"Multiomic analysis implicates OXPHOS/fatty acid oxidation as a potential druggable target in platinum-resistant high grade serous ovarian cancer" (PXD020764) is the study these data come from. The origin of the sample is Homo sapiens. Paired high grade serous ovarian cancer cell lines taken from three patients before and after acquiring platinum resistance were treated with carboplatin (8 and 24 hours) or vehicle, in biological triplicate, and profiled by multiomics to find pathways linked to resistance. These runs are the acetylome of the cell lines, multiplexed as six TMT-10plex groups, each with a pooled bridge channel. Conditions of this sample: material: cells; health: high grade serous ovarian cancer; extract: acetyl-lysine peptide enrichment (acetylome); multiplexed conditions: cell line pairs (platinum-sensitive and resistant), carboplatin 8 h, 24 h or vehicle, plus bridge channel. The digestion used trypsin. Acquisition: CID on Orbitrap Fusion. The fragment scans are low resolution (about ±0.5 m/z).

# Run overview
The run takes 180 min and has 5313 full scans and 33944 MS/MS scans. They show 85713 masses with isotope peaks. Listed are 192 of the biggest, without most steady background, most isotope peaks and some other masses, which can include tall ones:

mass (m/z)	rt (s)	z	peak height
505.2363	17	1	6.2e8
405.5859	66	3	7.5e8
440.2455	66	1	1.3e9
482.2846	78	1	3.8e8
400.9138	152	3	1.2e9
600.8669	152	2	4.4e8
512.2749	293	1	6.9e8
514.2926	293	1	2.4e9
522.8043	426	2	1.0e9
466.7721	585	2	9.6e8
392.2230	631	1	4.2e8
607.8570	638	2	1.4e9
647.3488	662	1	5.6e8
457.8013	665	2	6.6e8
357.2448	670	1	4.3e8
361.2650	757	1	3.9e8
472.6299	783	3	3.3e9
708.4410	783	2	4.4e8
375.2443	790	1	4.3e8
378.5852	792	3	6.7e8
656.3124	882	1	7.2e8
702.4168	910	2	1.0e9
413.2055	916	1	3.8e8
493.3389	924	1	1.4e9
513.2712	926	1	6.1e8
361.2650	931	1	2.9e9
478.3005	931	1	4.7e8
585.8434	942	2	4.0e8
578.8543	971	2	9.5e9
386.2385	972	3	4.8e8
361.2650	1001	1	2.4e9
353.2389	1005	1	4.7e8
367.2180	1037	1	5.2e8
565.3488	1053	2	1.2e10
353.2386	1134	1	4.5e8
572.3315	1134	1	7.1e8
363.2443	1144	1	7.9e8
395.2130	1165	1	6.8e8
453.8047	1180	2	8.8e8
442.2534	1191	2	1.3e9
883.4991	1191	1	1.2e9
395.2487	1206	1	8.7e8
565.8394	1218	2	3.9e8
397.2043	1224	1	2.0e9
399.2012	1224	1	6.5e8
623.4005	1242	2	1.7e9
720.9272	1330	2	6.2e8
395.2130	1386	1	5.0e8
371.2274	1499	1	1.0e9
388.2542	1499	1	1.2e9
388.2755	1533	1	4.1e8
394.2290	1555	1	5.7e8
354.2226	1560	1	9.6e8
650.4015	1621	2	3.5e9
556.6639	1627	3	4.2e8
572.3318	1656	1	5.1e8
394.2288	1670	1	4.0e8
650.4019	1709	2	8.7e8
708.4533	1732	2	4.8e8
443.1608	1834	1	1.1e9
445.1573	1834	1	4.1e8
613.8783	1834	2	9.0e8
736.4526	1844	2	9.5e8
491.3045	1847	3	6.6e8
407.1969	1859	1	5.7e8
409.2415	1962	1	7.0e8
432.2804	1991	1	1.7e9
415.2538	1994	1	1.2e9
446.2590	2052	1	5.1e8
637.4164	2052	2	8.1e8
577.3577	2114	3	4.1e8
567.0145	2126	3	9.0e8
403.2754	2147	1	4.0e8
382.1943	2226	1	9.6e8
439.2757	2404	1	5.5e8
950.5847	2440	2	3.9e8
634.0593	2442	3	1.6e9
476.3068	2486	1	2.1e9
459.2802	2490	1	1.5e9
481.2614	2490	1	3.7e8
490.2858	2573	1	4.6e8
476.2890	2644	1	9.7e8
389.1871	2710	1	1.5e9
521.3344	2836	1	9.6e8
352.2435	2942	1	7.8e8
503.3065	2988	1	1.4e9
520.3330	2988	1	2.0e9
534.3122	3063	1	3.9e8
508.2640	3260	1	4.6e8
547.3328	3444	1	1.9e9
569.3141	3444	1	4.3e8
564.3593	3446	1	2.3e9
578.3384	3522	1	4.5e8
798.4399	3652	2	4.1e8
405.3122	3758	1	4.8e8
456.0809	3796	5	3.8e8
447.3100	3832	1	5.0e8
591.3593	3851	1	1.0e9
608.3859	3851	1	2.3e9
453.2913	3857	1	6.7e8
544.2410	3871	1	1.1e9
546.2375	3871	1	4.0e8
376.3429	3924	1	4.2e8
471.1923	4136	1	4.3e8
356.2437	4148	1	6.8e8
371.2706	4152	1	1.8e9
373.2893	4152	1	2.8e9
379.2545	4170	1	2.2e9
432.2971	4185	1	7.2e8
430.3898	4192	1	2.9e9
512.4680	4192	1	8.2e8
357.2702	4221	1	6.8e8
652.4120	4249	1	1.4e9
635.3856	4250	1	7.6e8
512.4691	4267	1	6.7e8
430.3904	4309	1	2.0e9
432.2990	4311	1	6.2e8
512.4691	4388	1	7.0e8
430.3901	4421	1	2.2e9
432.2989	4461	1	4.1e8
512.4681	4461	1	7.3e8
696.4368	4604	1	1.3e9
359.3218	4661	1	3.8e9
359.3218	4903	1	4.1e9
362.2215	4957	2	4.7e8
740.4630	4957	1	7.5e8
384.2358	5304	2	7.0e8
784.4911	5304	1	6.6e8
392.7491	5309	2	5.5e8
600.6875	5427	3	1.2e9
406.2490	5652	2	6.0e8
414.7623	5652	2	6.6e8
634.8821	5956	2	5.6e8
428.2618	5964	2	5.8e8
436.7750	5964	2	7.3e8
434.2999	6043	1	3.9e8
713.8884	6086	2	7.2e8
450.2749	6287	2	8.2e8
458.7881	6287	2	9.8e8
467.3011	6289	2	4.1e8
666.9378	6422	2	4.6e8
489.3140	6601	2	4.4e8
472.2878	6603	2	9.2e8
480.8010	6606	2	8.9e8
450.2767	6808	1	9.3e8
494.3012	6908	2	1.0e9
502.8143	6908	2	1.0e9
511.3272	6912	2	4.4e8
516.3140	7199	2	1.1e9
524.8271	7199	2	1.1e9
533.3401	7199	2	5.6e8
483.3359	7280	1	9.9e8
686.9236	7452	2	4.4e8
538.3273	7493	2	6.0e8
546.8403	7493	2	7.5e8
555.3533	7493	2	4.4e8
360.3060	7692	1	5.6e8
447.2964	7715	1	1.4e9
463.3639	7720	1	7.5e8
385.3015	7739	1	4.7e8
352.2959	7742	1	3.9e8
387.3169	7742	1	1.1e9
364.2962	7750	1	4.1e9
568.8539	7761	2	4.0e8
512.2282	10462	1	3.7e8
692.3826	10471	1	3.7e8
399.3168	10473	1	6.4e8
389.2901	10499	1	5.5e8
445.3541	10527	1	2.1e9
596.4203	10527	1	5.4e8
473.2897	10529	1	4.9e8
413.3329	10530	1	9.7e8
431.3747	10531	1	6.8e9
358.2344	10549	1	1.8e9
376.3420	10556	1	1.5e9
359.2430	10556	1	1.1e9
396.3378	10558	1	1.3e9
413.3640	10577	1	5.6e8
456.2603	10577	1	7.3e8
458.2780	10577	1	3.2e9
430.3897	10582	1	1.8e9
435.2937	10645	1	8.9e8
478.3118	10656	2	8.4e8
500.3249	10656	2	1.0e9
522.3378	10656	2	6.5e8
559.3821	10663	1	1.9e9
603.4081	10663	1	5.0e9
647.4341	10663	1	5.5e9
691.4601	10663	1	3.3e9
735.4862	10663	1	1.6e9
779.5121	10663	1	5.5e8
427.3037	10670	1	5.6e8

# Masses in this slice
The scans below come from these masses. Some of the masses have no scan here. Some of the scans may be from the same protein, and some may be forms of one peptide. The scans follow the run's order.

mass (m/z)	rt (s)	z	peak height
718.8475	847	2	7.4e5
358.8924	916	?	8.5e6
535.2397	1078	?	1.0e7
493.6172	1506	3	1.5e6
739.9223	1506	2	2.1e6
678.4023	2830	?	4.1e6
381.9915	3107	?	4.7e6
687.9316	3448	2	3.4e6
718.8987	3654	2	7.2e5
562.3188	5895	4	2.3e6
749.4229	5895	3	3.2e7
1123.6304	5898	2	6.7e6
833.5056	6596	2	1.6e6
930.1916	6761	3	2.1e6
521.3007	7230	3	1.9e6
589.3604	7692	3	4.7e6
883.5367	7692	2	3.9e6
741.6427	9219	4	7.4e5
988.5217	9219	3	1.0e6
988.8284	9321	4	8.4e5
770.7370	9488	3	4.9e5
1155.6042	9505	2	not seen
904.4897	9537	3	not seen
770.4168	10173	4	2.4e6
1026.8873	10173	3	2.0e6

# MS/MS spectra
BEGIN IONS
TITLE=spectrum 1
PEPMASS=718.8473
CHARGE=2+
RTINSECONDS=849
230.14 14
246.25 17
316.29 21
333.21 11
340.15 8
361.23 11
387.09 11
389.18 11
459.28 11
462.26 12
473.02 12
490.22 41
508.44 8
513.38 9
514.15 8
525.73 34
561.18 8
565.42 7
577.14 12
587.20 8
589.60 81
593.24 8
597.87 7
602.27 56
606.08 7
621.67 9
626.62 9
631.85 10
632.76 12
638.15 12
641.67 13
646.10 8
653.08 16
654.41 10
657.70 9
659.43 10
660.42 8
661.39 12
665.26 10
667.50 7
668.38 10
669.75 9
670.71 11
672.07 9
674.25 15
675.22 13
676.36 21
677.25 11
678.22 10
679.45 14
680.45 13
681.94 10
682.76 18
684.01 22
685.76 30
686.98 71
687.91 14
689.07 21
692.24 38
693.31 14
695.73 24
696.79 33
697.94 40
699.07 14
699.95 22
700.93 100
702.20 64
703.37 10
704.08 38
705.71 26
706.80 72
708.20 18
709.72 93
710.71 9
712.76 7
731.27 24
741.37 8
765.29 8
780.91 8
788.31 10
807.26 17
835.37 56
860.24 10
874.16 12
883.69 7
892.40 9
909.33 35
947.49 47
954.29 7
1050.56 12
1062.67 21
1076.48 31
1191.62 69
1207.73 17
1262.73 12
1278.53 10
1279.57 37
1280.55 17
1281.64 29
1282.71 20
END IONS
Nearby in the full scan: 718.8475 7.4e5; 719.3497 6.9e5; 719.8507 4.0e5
Suggested sequence: (tmt)-MESEEGK(ac)EAR (0.99)
Marked peaks: [(246.25, "y2"), (333.21, "a1"), (361.23, "b1"), (462.26, "a2"), (490.22, "b2"), (577.14, "b3"), (602.27, "y5"), (709.72, "precursor-H2O²⁺"), (731.27, "y6"), (835.37, "b5"), (892.40, "b6"), (947.49, "y8"), (1076.48, "y9"), (1191.62, "b8")]

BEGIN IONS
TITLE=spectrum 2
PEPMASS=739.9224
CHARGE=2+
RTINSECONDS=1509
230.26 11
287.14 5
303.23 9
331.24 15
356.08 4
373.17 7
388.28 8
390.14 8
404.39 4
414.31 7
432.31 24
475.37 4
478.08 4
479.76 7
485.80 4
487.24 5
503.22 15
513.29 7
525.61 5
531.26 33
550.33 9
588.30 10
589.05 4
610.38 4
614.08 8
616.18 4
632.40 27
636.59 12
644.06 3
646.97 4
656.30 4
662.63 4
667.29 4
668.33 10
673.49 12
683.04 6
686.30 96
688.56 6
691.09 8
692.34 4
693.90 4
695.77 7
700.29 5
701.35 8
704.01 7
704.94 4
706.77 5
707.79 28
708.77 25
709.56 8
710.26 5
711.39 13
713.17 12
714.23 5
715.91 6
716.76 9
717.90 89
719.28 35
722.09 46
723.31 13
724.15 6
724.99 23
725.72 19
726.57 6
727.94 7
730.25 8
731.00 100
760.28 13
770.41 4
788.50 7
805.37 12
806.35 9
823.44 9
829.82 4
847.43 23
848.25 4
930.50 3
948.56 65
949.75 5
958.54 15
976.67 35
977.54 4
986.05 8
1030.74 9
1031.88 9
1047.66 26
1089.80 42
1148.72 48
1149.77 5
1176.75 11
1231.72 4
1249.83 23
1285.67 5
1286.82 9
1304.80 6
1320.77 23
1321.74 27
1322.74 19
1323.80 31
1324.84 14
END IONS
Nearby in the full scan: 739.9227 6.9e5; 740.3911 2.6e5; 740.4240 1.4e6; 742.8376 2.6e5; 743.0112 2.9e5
Suggested sequence: (tmt)-TTVTSSK(ac)ISQR (0.99)
Marked peaks: [(303.23, "y2 or a1"), (331.24, "b1"), (373.17, "y3-NH3"), (390.14, "y3"), (404.39, "a2"), (414.31, "b2-H2O"), (432.31, "b2"), (503.22, "y4"), (513.29, "b3-H2O"), (531.26, "b3"), (632.40, "b4"), (673.49, "y5"), (701.35, "b5-H2O"), (719.28, "b5"), (731.00, "precursor-H2O²⁺"), (760.28, "y6"), (788.50, "b6-H2O"), (847.43, "y7"), (848.25, "y7 13C"), (930.50, "y8-H2O"), (948.56, "y8"), (949.75, "y8 13C"), (958.54, "b7-H2O"), (976.67, "b7"), (977.54, "b7 13C"), (1047.66, "y9"), (1089.80, "b8"), (1148.72, "y10"), (1149.77, "y10 13C"), (1176.75, "b9"), (1286.82, "b10-H2O"), (1304.80, "b10")]

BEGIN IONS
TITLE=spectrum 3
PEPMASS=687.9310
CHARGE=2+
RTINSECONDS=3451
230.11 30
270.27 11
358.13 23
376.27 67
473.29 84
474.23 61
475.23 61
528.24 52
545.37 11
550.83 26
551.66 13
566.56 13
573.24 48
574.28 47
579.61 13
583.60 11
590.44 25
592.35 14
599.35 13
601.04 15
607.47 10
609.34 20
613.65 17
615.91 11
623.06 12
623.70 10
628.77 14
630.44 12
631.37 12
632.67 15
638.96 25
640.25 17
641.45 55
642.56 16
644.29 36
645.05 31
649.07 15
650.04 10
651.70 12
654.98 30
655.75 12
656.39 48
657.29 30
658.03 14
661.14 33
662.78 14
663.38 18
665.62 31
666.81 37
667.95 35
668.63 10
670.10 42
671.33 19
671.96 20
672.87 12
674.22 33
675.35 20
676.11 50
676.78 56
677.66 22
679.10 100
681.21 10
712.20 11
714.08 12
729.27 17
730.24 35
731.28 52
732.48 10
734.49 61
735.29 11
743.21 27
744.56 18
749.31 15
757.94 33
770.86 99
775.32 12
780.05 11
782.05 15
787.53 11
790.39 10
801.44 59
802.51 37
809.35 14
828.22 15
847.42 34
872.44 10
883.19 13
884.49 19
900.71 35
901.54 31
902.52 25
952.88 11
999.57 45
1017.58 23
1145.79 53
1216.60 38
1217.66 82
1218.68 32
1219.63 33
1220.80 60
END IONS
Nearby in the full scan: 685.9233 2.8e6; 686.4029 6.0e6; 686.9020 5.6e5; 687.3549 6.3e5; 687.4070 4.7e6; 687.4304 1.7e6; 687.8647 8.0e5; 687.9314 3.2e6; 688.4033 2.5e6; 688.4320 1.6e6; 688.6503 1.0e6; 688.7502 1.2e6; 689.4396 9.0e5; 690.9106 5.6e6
Suggested sequence: (tmt)-GAK(ac)LC(cam)VVK(tmt) (0.99)
Marked peaks: [(358.13, "b2"), (376.27, "y1"), (475.23, "y2"), (528.24, "b3"), (641.45, "b4"), (642.56, "b4 13C"), (679.10, "precursor-H2O²⁺"), (734.49, "y4"), (801.44, "b5"), (802.51, "b5 13C"), (847.42, "y5"), (999.57, "b7"), (1017.58, "y6")]

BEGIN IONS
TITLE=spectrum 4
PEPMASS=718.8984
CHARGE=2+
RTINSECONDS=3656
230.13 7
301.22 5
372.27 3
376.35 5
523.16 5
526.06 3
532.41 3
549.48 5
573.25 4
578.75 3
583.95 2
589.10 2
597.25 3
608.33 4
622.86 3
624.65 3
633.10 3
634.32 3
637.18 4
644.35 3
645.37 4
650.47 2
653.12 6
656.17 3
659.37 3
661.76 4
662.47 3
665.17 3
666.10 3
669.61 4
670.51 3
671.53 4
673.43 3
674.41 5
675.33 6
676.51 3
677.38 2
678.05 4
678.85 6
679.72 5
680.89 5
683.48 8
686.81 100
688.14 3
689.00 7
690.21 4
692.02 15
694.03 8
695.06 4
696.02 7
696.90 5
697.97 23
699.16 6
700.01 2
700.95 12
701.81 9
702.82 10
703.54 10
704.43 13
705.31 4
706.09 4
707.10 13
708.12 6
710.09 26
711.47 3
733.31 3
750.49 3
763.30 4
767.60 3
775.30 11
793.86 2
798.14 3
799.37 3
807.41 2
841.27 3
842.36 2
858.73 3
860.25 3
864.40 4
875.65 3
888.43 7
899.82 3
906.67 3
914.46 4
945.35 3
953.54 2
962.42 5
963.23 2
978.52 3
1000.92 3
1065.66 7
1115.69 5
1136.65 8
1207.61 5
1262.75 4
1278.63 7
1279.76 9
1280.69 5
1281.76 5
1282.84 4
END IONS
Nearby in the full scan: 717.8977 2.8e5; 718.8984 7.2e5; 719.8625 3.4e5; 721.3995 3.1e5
Suggested sequence: (tmt)-AASNMALGK(ac)FR (0.99)
Marked peaks: [(301.22, "b1"), (372.27, "b2"), (549.48, "y4"), (573.25, "b4"), (662.47, "y5"), (704.43, "b5"), (705.31, "b5 13C"), (710.09, "precursor-H2O²⁺"), (775.30, "b6"), (888.43, "b7"), (978.52, "y8"), (1065.66, "y9"), (1115.69, "b9"), (1136.65, "y10"), (1262.75, "b10")]

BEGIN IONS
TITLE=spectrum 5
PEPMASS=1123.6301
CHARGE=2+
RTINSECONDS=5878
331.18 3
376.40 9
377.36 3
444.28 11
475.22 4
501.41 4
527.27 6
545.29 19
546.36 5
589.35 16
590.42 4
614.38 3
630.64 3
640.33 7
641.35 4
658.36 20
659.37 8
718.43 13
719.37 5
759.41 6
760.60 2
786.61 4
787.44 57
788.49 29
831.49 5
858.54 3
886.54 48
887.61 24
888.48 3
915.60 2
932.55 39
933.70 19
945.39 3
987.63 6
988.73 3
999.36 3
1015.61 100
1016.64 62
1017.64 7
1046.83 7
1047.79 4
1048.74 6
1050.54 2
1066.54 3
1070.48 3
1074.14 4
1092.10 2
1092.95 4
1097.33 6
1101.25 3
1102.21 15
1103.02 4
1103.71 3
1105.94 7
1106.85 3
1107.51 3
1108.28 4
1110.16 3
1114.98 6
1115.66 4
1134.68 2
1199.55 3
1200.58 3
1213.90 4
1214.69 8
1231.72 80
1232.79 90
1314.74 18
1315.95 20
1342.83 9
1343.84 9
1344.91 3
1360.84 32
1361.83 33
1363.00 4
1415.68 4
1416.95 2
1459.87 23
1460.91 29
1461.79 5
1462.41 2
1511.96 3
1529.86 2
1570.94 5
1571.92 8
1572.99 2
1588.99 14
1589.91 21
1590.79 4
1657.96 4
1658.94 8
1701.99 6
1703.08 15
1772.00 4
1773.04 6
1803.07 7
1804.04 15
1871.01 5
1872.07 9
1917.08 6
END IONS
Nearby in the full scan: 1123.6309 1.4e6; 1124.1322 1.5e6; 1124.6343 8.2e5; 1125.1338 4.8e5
Suggested sequence: (tmt)-TITLEVEPSDTIENVK(tmt) (0.99)
Marked peaks: [(331.18, "b1"), (376.40, "y1"), (377.36, "y1 13C"), (444.28, "b2"), (475.22, "y2"), (527.27, "b3-H2O"), (545.29, "b3"), (546.36, "b3 13C"), (589.35, "y3"), (590.42, "y3 13C"), (640.33, "b4-H2O"), (658.36, "b4"), (659.37, "b4 13C"), (718.43, "y4"), (719.37, "y4 13C"), (759.41, "a5"), (787.44, "b5"), (788.49, "b5 13C"), (831.49, "y5"), (858.54, "a6"), (886.54, "b6"), (887.61, "b6 13C"), (915.60, "y6-NH3"), (932.55, "y6"), (933.70, "y6 13C"), (987.63, "a7"), (1015.61, "b7"), (1016.64, "b7 13C"), (1134.68, "y8"), (1199.55, "b9"), (1214.69, "y9-NH3"), (1231.72, "y9"), (1314.74, "b10"), (1360.84, "y10"), (1361.83, "y10 13C"), (1415.68, "b11"), (1459.87, "y11"), (1588.99, "y12"), (1657.96, "b13"), (1701.99, "y13"), (1772.00, "b14"), (1803.07, "y14"), (1871.01, "b15")]

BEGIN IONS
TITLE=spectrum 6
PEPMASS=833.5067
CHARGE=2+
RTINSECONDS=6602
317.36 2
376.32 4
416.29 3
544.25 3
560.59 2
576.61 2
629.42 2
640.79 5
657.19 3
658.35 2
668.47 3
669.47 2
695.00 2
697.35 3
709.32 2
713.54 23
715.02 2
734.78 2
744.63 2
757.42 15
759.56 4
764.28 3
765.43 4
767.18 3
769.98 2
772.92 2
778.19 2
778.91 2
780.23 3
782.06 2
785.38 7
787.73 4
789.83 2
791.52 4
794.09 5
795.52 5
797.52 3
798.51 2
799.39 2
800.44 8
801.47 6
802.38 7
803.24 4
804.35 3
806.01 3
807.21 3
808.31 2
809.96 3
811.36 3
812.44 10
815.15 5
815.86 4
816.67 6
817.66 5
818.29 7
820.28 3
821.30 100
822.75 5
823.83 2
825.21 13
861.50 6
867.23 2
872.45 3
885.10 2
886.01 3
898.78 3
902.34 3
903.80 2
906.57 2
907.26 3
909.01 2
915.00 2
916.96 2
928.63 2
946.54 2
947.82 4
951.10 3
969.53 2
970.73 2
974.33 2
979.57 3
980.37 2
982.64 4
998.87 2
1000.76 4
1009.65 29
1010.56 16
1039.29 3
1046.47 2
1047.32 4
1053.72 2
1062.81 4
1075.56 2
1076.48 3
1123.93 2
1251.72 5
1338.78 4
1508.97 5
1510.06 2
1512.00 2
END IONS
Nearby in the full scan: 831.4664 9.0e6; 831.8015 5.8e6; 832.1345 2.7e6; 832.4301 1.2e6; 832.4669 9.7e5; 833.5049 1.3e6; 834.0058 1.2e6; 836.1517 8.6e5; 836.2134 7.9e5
Suggested sequence: (tmt)-VTNLHLMLQLVR (0.90)
Marked peaks: [(544.25, "b3"), (629.42, "a4"), (759.56, "y6"), (872.45, "y7"), (1009.65, "y8"), (1010.56, "y8 13C")]

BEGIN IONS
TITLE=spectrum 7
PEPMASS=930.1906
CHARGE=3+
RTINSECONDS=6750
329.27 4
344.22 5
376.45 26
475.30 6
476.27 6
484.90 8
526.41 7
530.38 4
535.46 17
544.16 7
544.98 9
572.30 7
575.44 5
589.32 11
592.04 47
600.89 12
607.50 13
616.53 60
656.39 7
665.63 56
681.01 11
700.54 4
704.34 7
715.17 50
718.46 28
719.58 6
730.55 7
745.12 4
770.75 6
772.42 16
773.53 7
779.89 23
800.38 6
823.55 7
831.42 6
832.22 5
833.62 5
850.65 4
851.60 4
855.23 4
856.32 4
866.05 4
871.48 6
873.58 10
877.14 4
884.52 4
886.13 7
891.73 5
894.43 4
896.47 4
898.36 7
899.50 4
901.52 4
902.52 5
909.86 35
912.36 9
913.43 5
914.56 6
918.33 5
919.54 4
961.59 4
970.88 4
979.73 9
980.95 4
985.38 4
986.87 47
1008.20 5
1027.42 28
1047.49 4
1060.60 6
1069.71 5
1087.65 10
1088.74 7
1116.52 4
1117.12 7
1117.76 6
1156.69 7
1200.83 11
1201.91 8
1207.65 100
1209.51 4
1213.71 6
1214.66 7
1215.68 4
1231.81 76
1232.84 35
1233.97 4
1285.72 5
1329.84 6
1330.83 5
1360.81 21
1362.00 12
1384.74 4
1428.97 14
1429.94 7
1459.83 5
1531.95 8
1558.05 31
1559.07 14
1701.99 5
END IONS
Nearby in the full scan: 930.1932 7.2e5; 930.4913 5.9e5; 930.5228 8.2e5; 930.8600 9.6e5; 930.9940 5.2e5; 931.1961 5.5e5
Compared with scan 5, this peptide measures about 542.30 Da heavier. Recurring here: that scan's y1, y2, y3, y4, y9, y10, y11 and y13. Shifted by that mass: that scan's b1 to 873.58 (b6 here), b2 to 986.87 (b7 here), b3 to 1087.65 (b8 here), b4 to 1200.83 (b9 here), b5 to 1329.84 (b10 here).
Suggested sequence: (tmt)-TLTGK(ac)TITLEVEPSDTIENVK(tmt) (0.99)
Marked peaks: [(376.45, "y1"), (475.30, "y2"), (535.46, "b8-H2O²⁺"), (589.32, "y3"), (600.89, "b9²⁺"), (616.53, "y9²⁺"), (665.63, "b10²⁺"), (681.01, "y10²⁺"), (700.54, "y4-H2O"), (715.17, "b11²⁺"), (718.46, "y4"), (719.58, "y4 13C"), (730.55, "y11²⁺"), (772.42, "b5"), (773.53, "b5 13C"), (779.89, "b12²⁺"), (851.60, "y13²⁺"), (873.58, "b6"), (979.73, "b16²⁺"), (986.87, "b7"), (1027.42, "b17-H2O²⁺"), (1069.71, "b8-H2O"), (1087.65, "b8"), (1088.74, "b8 13C"), (1200.83, "b9"), (1201.91, "b9 13C"), (1231.81, "y9"), (1232.84, "y9 13C"), (1329.84, "b10"), (1330.83, "b10 13C"), (1360.81, "y10"), (1362.00, "y10 13C"), (1428.97, "b11"), (1429.94, "b11 13C"), (1459.83, "y11"), (1558.05, "b12"), (1559.07, "b12 13C"), (1701.99, "y13")]

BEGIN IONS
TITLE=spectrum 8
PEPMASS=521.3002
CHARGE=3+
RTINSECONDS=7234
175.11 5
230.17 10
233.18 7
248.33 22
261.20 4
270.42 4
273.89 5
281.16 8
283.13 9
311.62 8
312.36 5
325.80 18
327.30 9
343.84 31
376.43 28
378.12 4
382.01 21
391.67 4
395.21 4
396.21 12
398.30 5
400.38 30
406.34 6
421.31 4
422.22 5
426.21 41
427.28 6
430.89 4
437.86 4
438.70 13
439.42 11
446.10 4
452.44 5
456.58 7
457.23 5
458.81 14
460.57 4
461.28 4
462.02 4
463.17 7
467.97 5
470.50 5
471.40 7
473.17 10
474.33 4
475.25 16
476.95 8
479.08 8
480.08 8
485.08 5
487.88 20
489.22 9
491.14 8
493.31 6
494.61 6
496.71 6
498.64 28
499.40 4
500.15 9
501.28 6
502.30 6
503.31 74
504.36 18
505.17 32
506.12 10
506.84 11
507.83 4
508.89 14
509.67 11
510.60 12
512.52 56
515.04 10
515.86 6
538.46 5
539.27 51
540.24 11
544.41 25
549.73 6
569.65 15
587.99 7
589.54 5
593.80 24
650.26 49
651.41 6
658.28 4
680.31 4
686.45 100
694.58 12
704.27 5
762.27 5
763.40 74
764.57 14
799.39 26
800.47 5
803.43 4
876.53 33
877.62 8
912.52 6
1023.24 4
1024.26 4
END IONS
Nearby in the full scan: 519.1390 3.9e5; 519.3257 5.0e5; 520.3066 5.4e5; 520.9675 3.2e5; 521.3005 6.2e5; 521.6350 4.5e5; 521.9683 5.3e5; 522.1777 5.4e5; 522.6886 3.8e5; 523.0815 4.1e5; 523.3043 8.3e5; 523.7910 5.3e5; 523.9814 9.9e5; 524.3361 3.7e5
Suggested sequence: (tmt)-C(cam)IFLLFINHR (0.99)
Marked peaks: [(175.11, "y1"), (325.80, "b3²⁺"), (343.84, "y5²⁺"), (400.38, "y6²⁺"), (426.21, "y3"), (427.28, "y3 13C"), (438.70, "b5²⁺"), (475.25, "a2"), (503.31, "b2"), (504.36, "b2 13C"), (512.52, "b6²⁺"), (539.27, "y4"), (540.24, "y4 13C"), (650.26, "b3"), (651.41, "b3 13C"), (686.45, "y5"), (694.58, "b9²⁺"), (763.40, "b4"), (764.57, "b4 13C"), (799.39, "y6"), (800.47, "y6 13C"), (876.53, "b5"), (877.62, "b5 13C"), (912.52, "y7")]

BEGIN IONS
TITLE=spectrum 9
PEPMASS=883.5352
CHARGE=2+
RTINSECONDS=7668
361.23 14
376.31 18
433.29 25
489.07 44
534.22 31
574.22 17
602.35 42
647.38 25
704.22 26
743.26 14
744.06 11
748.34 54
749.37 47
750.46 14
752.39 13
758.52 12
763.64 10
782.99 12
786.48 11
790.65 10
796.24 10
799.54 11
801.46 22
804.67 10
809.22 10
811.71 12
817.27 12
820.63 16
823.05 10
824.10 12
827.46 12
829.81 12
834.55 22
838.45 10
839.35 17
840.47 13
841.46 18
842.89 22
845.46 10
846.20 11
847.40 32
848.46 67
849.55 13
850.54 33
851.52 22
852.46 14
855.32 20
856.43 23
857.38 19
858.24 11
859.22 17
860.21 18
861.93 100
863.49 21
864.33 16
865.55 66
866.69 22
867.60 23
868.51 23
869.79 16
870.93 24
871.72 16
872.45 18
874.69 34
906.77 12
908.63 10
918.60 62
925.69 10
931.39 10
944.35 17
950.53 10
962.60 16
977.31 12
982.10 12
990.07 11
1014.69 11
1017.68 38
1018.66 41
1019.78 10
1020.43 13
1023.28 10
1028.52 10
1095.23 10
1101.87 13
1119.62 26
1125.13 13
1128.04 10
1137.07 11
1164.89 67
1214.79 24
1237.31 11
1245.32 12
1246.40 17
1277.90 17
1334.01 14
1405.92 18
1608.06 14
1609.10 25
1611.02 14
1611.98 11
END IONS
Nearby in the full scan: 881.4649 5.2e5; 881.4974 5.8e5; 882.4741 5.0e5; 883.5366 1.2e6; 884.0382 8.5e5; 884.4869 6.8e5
Suggested sequence: (tmt)-MQIFVK(ac)TLTGK(tmt) (0.99)
Marked peaks: [(361.23, "b1"), (376.31, "y1"), (433.29, "y2"), (489.07, "b2"), (534.22, "y3"), (602.35, "b3"), (647.38, "y4"), (748.34, "y5"), (848.46, "b5"), (849.55, "b5 13C"), (874.69, "precursor-H2O²⁺"), (918.60, "y6"), (1017.68, "y7"), (1018.66, "b6"), (1019.78, "b6 13C"), (1119.62, "b7"), (1164.89, "y8"), (1214.79, "b8-H2O"), (1277.90, "y9"), (1405.92, "y10")]

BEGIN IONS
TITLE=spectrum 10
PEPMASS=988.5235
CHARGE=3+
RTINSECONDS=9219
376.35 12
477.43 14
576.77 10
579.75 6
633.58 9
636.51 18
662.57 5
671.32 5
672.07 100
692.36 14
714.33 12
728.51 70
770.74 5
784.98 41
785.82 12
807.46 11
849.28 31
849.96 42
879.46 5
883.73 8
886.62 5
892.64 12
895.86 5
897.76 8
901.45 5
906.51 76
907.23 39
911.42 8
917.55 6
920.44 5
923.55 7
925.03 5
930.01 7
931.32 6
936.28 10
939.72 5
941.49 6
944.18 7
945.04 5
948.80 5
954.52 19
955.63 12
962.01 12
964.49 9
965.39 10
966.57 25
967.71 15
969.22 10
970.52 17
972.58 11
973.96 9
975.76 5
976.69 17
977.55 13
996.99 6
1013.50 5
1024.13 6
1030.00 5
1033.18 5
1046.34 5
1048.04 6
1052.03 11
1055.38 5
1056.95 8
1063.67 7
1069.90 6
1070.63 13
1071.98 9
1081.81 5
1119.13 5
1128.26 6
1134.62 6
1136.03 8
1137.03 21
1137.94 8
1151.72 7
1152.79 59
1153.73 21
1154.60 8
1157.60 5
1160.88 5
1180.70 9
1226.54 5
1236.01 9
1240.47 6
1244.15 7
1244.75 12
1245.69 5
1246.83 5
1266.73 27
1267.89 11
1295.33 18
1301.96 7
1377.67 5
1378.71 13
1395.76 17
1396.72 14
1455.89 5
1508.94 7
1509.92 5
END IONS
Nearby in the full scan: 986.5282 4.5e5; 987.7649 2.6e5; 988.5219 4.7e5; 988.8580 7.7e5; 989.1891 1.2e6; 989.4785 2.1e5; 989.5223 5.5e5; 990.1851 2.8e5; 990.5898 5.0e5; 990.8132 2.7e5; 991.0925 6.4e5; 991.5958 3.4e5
Suggested sequence: (tmt)-NHMWIFVNALIENPTFDSQTK(tmt) (0.99)
Marked peaks: [(376.35, "y1"), (477.43, "y2"), (636.51, "b8²⁺"), (672.07, "b9²⁺"), (692.36, "y4"), (728.51, "b10²⁺"), (784.98, "b11²⁺"), (807.46, "y5"), (849.28, "b12²⁺"), (906.51, "b13²⁺"), (954.52, "y6"), (955.63, "y6 13C"), (1134.62, "y8-H2O"), (1137.03, "b17²⁺"), (1152.79, "y8"), (1153.73, "y8 13C"), (1157.60, "b7"), (1244.15, "b19²⁺"), (1266.73, "y9"), (1267.89, "y9 13C"), (1378.71, "y10-NH3"), (1395.76, "y10"), (1396.72, "y10 13C"), (1455.89, "b10"), (1508.94, "y11"), (1509.92, "y11 13C")]

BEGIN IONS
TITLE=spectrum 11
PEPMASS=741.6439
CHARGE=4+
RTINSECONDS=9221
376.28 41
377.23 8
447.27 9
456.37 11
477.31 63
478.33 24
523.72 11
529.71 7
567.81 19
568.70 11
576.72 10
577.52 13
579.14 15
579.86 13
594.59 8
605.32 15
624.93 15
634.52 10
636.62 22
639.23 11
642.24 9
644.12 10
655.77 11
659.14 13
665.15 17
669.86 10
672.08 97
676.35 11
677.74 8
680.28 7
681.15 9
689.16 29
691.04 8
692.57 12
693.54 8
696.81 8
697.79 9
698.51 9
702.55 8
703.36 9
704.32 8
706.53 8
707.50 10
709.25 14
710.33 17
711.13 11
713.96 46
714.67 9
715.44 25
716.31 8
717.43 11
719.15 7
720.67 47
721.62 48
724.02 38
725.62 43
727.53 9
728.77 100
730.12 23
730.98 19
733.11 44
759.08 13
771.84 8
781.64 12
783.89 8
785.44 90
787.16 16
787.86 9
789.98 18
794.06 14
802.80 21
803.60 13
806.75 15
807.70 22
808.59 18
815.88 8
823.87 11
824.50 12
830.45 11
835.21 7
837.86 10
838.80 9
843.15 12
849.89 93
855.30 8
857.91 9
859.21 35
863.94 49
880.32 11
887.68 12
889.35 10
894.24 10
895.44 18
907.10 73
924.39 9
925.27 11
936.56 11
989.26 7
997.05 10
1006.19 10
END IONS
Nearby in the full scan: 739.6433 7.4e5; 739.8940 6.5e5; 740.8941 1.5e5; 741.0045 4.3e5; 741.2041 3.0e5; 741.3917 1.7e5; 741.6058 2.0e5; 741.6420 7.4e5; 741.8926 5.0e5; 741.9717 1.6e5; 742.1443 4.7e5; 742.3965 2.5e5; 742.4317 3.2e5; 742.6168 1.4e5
The same neutral mass as scan 10, at another charge and at about the same time. The peaks in common include that scan's b9²⁺, b10²⁺, y1, y2 and y4.
Suggested sequence: (tmt)-NHMWIFVNALIENPTFDSQTK(tmt) (0.99)
Marked peaks: [(376.28, "y1"), (377.23, "y1 13C"), (477.31, "y2"), (478.33, "y2 13C"), (529.71, "b6²⁺"), (605.32, "y3"), (672.08, "b9²⁺"), (692.57, "y4"), (698.51, "y10²⁺"), (728.77, "b10²⁺"), (849.89, "b12²⁺")]

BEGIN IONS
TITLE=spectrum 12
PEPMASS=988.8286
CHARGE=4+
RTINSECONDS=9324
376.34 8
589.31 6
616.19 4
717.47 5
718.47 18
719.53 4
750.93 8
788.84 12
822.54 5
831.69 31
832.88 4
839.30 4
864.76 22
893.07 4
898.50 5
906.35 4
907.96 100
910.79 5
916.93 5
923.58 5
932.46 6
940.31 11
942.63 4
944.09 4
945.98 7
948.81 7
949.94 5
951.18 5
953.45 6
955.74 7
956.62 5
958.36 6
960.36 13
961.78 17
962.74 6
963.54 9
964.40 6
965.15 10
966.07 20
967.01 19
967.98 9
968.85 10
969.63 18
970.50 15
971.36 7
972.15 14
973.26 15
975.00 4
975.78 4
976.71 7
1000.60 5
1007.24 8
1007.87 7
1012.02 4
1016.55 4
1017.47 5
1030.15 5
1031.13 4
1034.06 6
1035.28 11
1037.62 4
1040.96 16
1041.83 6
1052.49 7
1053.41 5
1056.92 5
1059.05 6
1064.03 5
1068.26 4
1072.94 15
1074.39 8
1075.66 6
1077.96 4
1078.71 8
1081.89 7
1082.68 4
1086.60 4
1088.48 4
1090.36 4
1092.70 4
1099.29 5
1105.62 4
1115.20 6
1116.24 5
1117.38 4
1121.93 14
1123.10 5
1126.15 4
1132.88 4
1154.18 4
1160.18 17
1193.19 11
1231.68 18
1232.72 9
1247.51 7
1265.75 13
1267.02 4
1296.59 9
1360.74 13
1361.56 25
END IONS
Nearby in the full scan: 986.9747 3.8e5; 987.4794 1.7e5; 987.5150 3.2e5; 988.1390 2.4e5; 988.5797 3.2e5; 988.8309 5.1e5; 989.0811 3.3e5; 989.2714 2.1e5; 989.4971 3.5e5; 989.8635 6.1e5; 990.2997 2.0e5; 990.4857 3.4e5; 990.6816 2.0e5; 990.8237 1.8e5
Suggested sequence: (tmt)-MQIFVK(tmt)TLTGK(tmt)TITLEVEPSDTIENVK(tmt) isolated at M+1 (0.90); alternatively (tmt)-MQ(deam)IFVK(tmt)TLTGK(tmt)TITLEVEPSDTIENVK(tmt) (0.10)
Marked peaks for the leading candidate: [(376.34, "y1"), (589.31, "y3"), (718.47, "y4"), (719.53, "y4 13C"), (788.84, "b15³⁺"), (831.69, "y5"), (832.88, "y5 13C"), (864.76, "b17³⁺"), (907.96, "b18³⁺"), (932.46, "y6"), (940.31, "b19³⁺"), (1078.71, "b23³⁺"), (1121.93, "b24³⁺"), (1231.68, "y9"), (1232.72, "y9 13C"), (1296.59, "b17²⁺"), (1360.74, "y10")]

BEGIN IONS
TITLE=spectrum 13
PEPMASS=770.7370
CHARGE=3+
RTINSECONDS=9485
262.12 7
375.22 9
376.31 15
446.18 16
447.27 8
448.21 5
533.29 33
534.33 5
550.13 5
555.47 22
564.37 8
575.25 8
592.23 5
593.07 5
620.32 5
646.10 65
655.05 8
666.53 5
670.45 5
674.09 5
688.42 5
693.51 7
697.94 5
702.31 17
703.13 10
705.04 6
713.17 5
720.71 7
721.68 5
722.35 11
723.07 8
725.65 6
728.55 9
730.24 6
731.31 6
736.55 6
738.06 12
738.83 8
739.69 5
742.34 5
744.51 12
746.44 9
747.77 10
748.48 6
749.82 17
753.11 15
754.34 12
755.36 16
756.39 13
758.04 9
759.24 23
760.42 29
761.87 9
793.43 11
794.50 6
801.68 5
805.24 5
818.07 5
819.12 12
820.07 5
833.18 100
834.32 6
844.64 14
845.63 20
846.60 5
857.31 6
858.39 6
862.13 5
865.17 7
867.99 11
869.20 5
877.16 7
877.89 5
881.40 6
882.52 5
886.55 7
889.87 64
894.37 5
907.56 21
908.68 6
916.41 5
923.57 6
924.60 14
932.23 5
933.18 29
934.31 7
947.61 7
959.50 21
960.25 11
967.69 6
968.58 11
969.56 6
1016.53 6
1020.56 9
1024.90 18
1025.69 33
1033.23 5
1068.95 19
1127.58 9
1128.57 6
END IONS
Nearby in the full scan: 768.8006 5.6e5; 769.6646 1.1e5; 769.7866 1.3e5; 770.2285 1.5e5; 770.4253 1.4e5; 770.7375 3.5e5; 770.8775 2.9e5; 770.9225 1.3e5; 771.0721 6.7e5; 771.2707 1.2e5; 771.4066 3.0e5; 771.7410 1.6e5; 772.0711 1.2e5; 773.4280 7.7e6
Suggested sequence: (tmt)-NQLYESYYLNFISAISR (0.99)
Marked peaks: [(262.12, "y2"), (375.22, "y3"), (446.18, "y4"), (533.29, "y5"), (534.33, "y5 13C"), (646.10, "b8²⁺ or y6"), (702.31, "b9²⁺"), (748.48, "b4"), (759.24, "b10²⁺"), (793.43, "y7"), (794.50, "y7 13C"), (833.18, "b11²⁺"), (889.87, "b12²⁺"), (907.56, "y8"), (908.68, "y8 13C"), (933.18, "b13²⁺"), (959.50, "b14-H2O²⁺"), (968.58, "b14²⁺"), (1020.56, "y9"), (1024.90, "b15²⁺"), (1068.95, "b16²⁺"), (1127.58, "b7"), (1128.57, "b7 13C")]

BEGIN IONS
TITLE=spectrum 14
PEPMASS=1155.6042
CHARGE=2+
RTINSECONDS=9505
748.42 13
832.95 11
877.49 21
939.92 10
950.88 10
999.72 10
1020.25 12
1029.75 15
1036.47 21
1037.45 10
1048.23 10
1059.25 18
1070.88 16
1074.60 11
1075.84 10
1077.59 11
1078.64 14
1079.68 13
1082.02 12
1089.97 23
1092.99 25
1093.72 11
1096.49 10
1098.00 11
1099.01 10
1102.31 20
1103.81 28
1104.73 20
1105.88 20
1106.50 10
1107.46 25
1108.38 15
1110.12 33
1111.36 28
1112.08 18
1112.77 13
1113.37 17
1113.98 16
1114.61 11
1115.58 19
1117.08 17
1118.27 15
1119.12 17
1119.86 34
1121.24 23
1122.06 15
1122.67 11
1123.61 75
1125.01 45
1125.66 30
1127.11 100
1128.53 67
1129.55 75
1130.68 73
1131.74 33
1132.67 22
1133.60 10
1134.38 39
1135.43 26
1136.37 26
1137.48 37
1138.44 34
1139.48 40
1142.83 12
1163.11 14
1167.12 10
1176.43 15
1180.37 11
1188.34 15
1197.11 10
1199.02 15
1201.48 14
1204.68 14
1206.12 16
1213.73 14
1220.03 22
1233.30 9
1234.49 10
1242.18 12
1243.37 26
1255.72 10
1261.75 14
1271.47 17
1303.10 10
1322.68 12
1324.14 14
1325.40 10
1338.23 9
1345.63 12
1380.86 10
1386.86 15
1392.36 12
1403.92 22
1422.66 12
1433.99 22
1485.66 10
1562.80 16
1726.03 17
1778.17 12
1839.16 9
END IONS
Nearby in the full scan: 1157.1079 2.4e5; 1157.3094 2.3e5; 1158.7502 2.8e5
Suggested sequence: (tmt)-NQLYESYYLNFISAISR (0.90)
Marked peaks: [(748.42, "b4"), (877.49, "b5"), (1562.80, "y13"), (1726.03, "y14")]

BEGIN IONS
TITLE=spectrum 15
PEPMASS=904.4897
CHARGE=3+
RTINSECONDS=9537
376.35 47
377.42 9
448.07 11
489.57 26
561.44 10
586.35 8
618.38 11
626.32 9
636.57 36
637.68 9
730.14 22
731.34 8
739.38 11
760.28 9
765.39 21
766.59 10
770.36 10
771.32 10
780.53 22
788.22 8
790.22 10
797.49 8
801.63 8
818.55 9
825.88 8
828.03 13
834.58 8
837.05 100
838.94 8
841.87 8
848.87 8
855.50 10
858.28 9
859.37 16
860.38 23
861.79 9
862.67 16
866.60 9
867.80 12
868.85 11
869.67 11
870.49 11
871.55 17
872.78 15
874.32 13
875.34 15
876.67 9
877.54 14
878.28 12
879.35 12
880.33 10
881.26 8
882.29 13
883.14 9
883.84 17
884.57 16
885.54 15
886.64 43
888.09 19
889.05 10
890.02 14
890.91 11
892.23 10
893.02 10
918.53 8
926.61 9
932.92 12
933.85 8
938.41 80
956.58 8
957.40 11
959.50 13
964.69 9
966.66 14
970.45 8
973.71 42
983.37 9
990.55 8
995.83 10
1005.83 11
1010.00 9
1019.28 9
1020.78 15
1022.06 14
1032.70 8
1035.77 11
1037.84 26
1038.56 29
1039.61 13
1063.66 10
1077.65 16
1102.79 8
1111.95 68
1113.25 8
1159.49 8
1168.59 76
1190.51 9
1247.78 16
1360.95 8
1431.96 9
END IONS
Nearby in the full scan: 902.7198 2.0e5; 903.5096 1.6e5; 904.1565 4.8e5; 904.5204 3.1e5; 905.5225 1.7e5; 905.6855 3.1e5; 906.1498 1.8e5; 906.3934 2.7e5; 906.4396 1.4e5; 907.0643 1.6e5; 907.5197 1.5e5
Suggested sequence: (tmt)-SQ(deam)DAEVGDGTTSVTLLAAEFLK(tmt) (0.70); alternatively (tmt)-SQDAEVGDGTTSVTLLAAEFLK(tmt) isolated at M+1 (0.05)
Marked peaks for the leading candidate: [(376.35, "y1"), (377.42, "y1 13C"), (489.57, "y2"), (561.44, "b3"), (636.57, "y3"), (637.68, "y3 13C"), (739.38, "b13²⁺"), (765.39, "y4"), (790.22, "b14²⁺"), (818.55, "y5-H2O"), (860.38, "b6"), (926.61, "y16²⁺"), (938.41, "b17²⁺"), (973.71, "b18²⁺"), (1020.78, "y7"), (1032.70, "b8"), (1038.56, "b19²⁺"), (1111.95, "b20²⁺"), (1168.59, "b21²⁺"), (1190.51, "b10")]

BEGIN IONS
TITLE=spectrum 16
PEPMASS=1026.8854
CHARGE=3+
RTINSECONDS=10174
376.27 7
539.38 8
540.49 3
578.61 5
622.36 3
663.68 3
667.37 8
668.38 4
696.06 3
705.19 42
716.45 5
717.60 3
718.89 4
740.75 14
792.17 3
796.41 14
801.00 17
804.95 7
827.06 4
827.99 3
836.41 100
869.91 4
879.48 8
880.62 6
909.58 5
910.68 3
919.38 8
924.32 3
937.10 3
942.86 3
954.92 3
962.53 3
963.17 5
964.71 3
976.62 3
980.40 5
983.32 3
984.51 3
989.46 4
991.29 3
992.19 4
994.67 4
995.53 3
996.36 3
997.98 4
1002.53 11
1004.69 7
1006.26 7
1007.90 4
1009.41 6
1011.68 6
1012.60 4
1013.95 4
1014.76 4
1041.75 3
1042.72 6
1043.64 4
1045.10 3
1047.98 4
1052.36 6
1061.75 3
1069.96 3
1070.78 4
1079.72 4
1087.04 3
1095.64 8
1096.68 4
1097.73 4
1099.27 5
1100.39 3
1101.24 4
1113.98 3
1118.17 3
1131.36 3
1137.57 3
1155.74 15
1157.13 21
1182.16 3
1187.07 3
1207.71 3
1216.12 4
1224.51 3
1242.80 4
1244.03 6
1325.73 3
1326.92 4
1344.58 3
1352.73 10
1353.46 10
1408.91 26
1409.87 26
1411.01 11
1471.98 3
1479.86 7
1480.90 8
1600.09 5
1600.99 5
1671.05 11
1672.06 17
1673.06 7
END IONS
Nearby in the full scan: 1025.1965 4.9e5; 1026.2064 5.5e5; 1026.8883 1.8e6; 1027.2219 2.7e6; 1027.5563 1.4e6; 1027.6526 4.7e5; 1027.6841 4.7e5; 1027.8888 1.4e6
Suggested sequence: (tmt)-LFLIYYISTQQAPSEADLEQYK(tmt) (0.99)
Marked peaks: [(376.27, "y1"), (539.38, "y2"), (540.49, "y2 13C"), (667.37, "y3"), (668.38, "y3 13C"), (705.19, "y10²⁺"), (716.45, "b4"), (740.75, "y11²⁺"), (796.41, "y4"), (836.41, "b12²⁺"), (879.48, "b5"), (909.58, "y5"), (910.68, "y5 13C"), (962.53, "y15²⁺"), (1042.72, "b6"), (1043.64, "b6 13C"), (1095.64, "y7"), (1096.68, "y7 13C"), (1155.74, "b7"), (1182.16, "y18²⁺"), (1242.80, "b8"), (1408.91, "y10"), (1409.87, "y10 13C"), (1471.98, "b10"), (1479.86, "y11"), (1671.05, "b12")]

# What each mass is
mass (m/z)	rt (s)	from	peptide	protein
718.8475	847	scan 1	(tmt)-MESEEGK(ac)EAR	PML
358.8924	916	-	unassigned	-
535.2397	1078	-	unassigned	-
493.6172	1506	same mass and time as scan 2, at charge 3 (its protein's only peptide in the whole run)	(tmt)-TTVTSSK(ac)ISQR	PHC3 (rests on one peptide)
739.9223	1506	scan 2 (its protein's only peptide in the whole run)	(tmt)-TTVTSSK(ac)ISQR	PHC3 (rests on one peptide)
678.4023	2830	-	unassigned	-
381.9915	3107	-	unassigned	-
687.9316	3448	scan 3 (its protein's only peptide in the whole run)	(tmt)-GAK(ac)LC(cam)VVK(tmt)	WDR70 (rests on one peptide)
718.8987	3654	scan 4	(tmt)-AASNMALGK(ac)FR	PPP5C
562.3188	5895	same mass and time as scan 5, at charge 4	(tmt)-TITLEVEPSDTIENVK(tmt)	RPS27A (or a close relative)
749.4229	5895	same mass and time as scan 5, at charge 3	(tmt)-TITLEVEPSDTIENVK(tmt)	RPS27A (or a close relative)
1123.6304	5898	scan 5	(tmt)-TITLEVEPSDTIENVK(tmt)	RPS27A (or a close relative)
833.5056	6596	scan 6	(tmt)-VTNLHLMLQLVR	USO1
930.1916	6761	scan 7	(tmt)-TLTGK(ac)TITLEVEPSDTIENVK(tmt)	RPS27A (or a close relative)
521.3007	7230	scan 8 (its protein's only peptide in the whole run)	(tmt)-C(cam)IFLLFINHR	MLH1 (rests on one peptide)
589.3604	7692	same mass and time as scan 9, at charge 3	(tmt)-MQIFVK(ac)TLTGK(tmt)	RPS27A (or a close relative)
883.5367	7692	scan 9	(tmt)-MQIFVK(ac)TLTGK(tmt)	RPS27A (or a close relative)
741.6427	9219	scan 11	(tmt)-NHMWIFVNALIENPTFDSQTK(tmt)	TOP2A
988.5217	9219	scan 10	(tmt)-NHMWIFVNALIENPTFDSQTK(tmt)	TOP2A
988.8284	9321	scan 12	(tmt)-MQIFVK(tmt)TLTGK(tmt)TITLEVEPSDTIENVK(tmt) isolated at M+1	RPS27A (or a close relative)
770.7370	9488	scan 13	(tmt)-NQLYESYYLNFISAISR	SCFD1
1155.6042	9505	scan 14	(tmt)-NQLYESYYLNFISAISR	SCFD1
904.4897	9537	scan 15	(tmt)-SQ(deam)DAEVGDGTTSVTLLAAEFLK(tmt) (uncertain)	CCT7, if the peptide is right
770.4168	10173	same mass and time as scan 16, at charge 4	(tmt)-LFLIYYISTQQAPSEADLEQYK(tmt)	SCFD1
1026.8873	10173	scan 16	(tmt)-LFLIYYISTQQAPSEADLEQYK(tmt)	SCFD1

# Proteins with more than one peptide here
- Scans 5, 7, 9 and 12: 4 peptides of Ubiquitin-ribosomal protein eS31 fusion protein (RPS27A, P62979). These scans cover residues 1-27 of its 156 residues. Each could also come from a close relative.
- Scans 13, 14 and 16: 2 peptides of Sec1 family domain-containing protein 1 (SCFD1, Q8WVM8). These scans cover residues 108-124 and 456-477 of its 642 residues.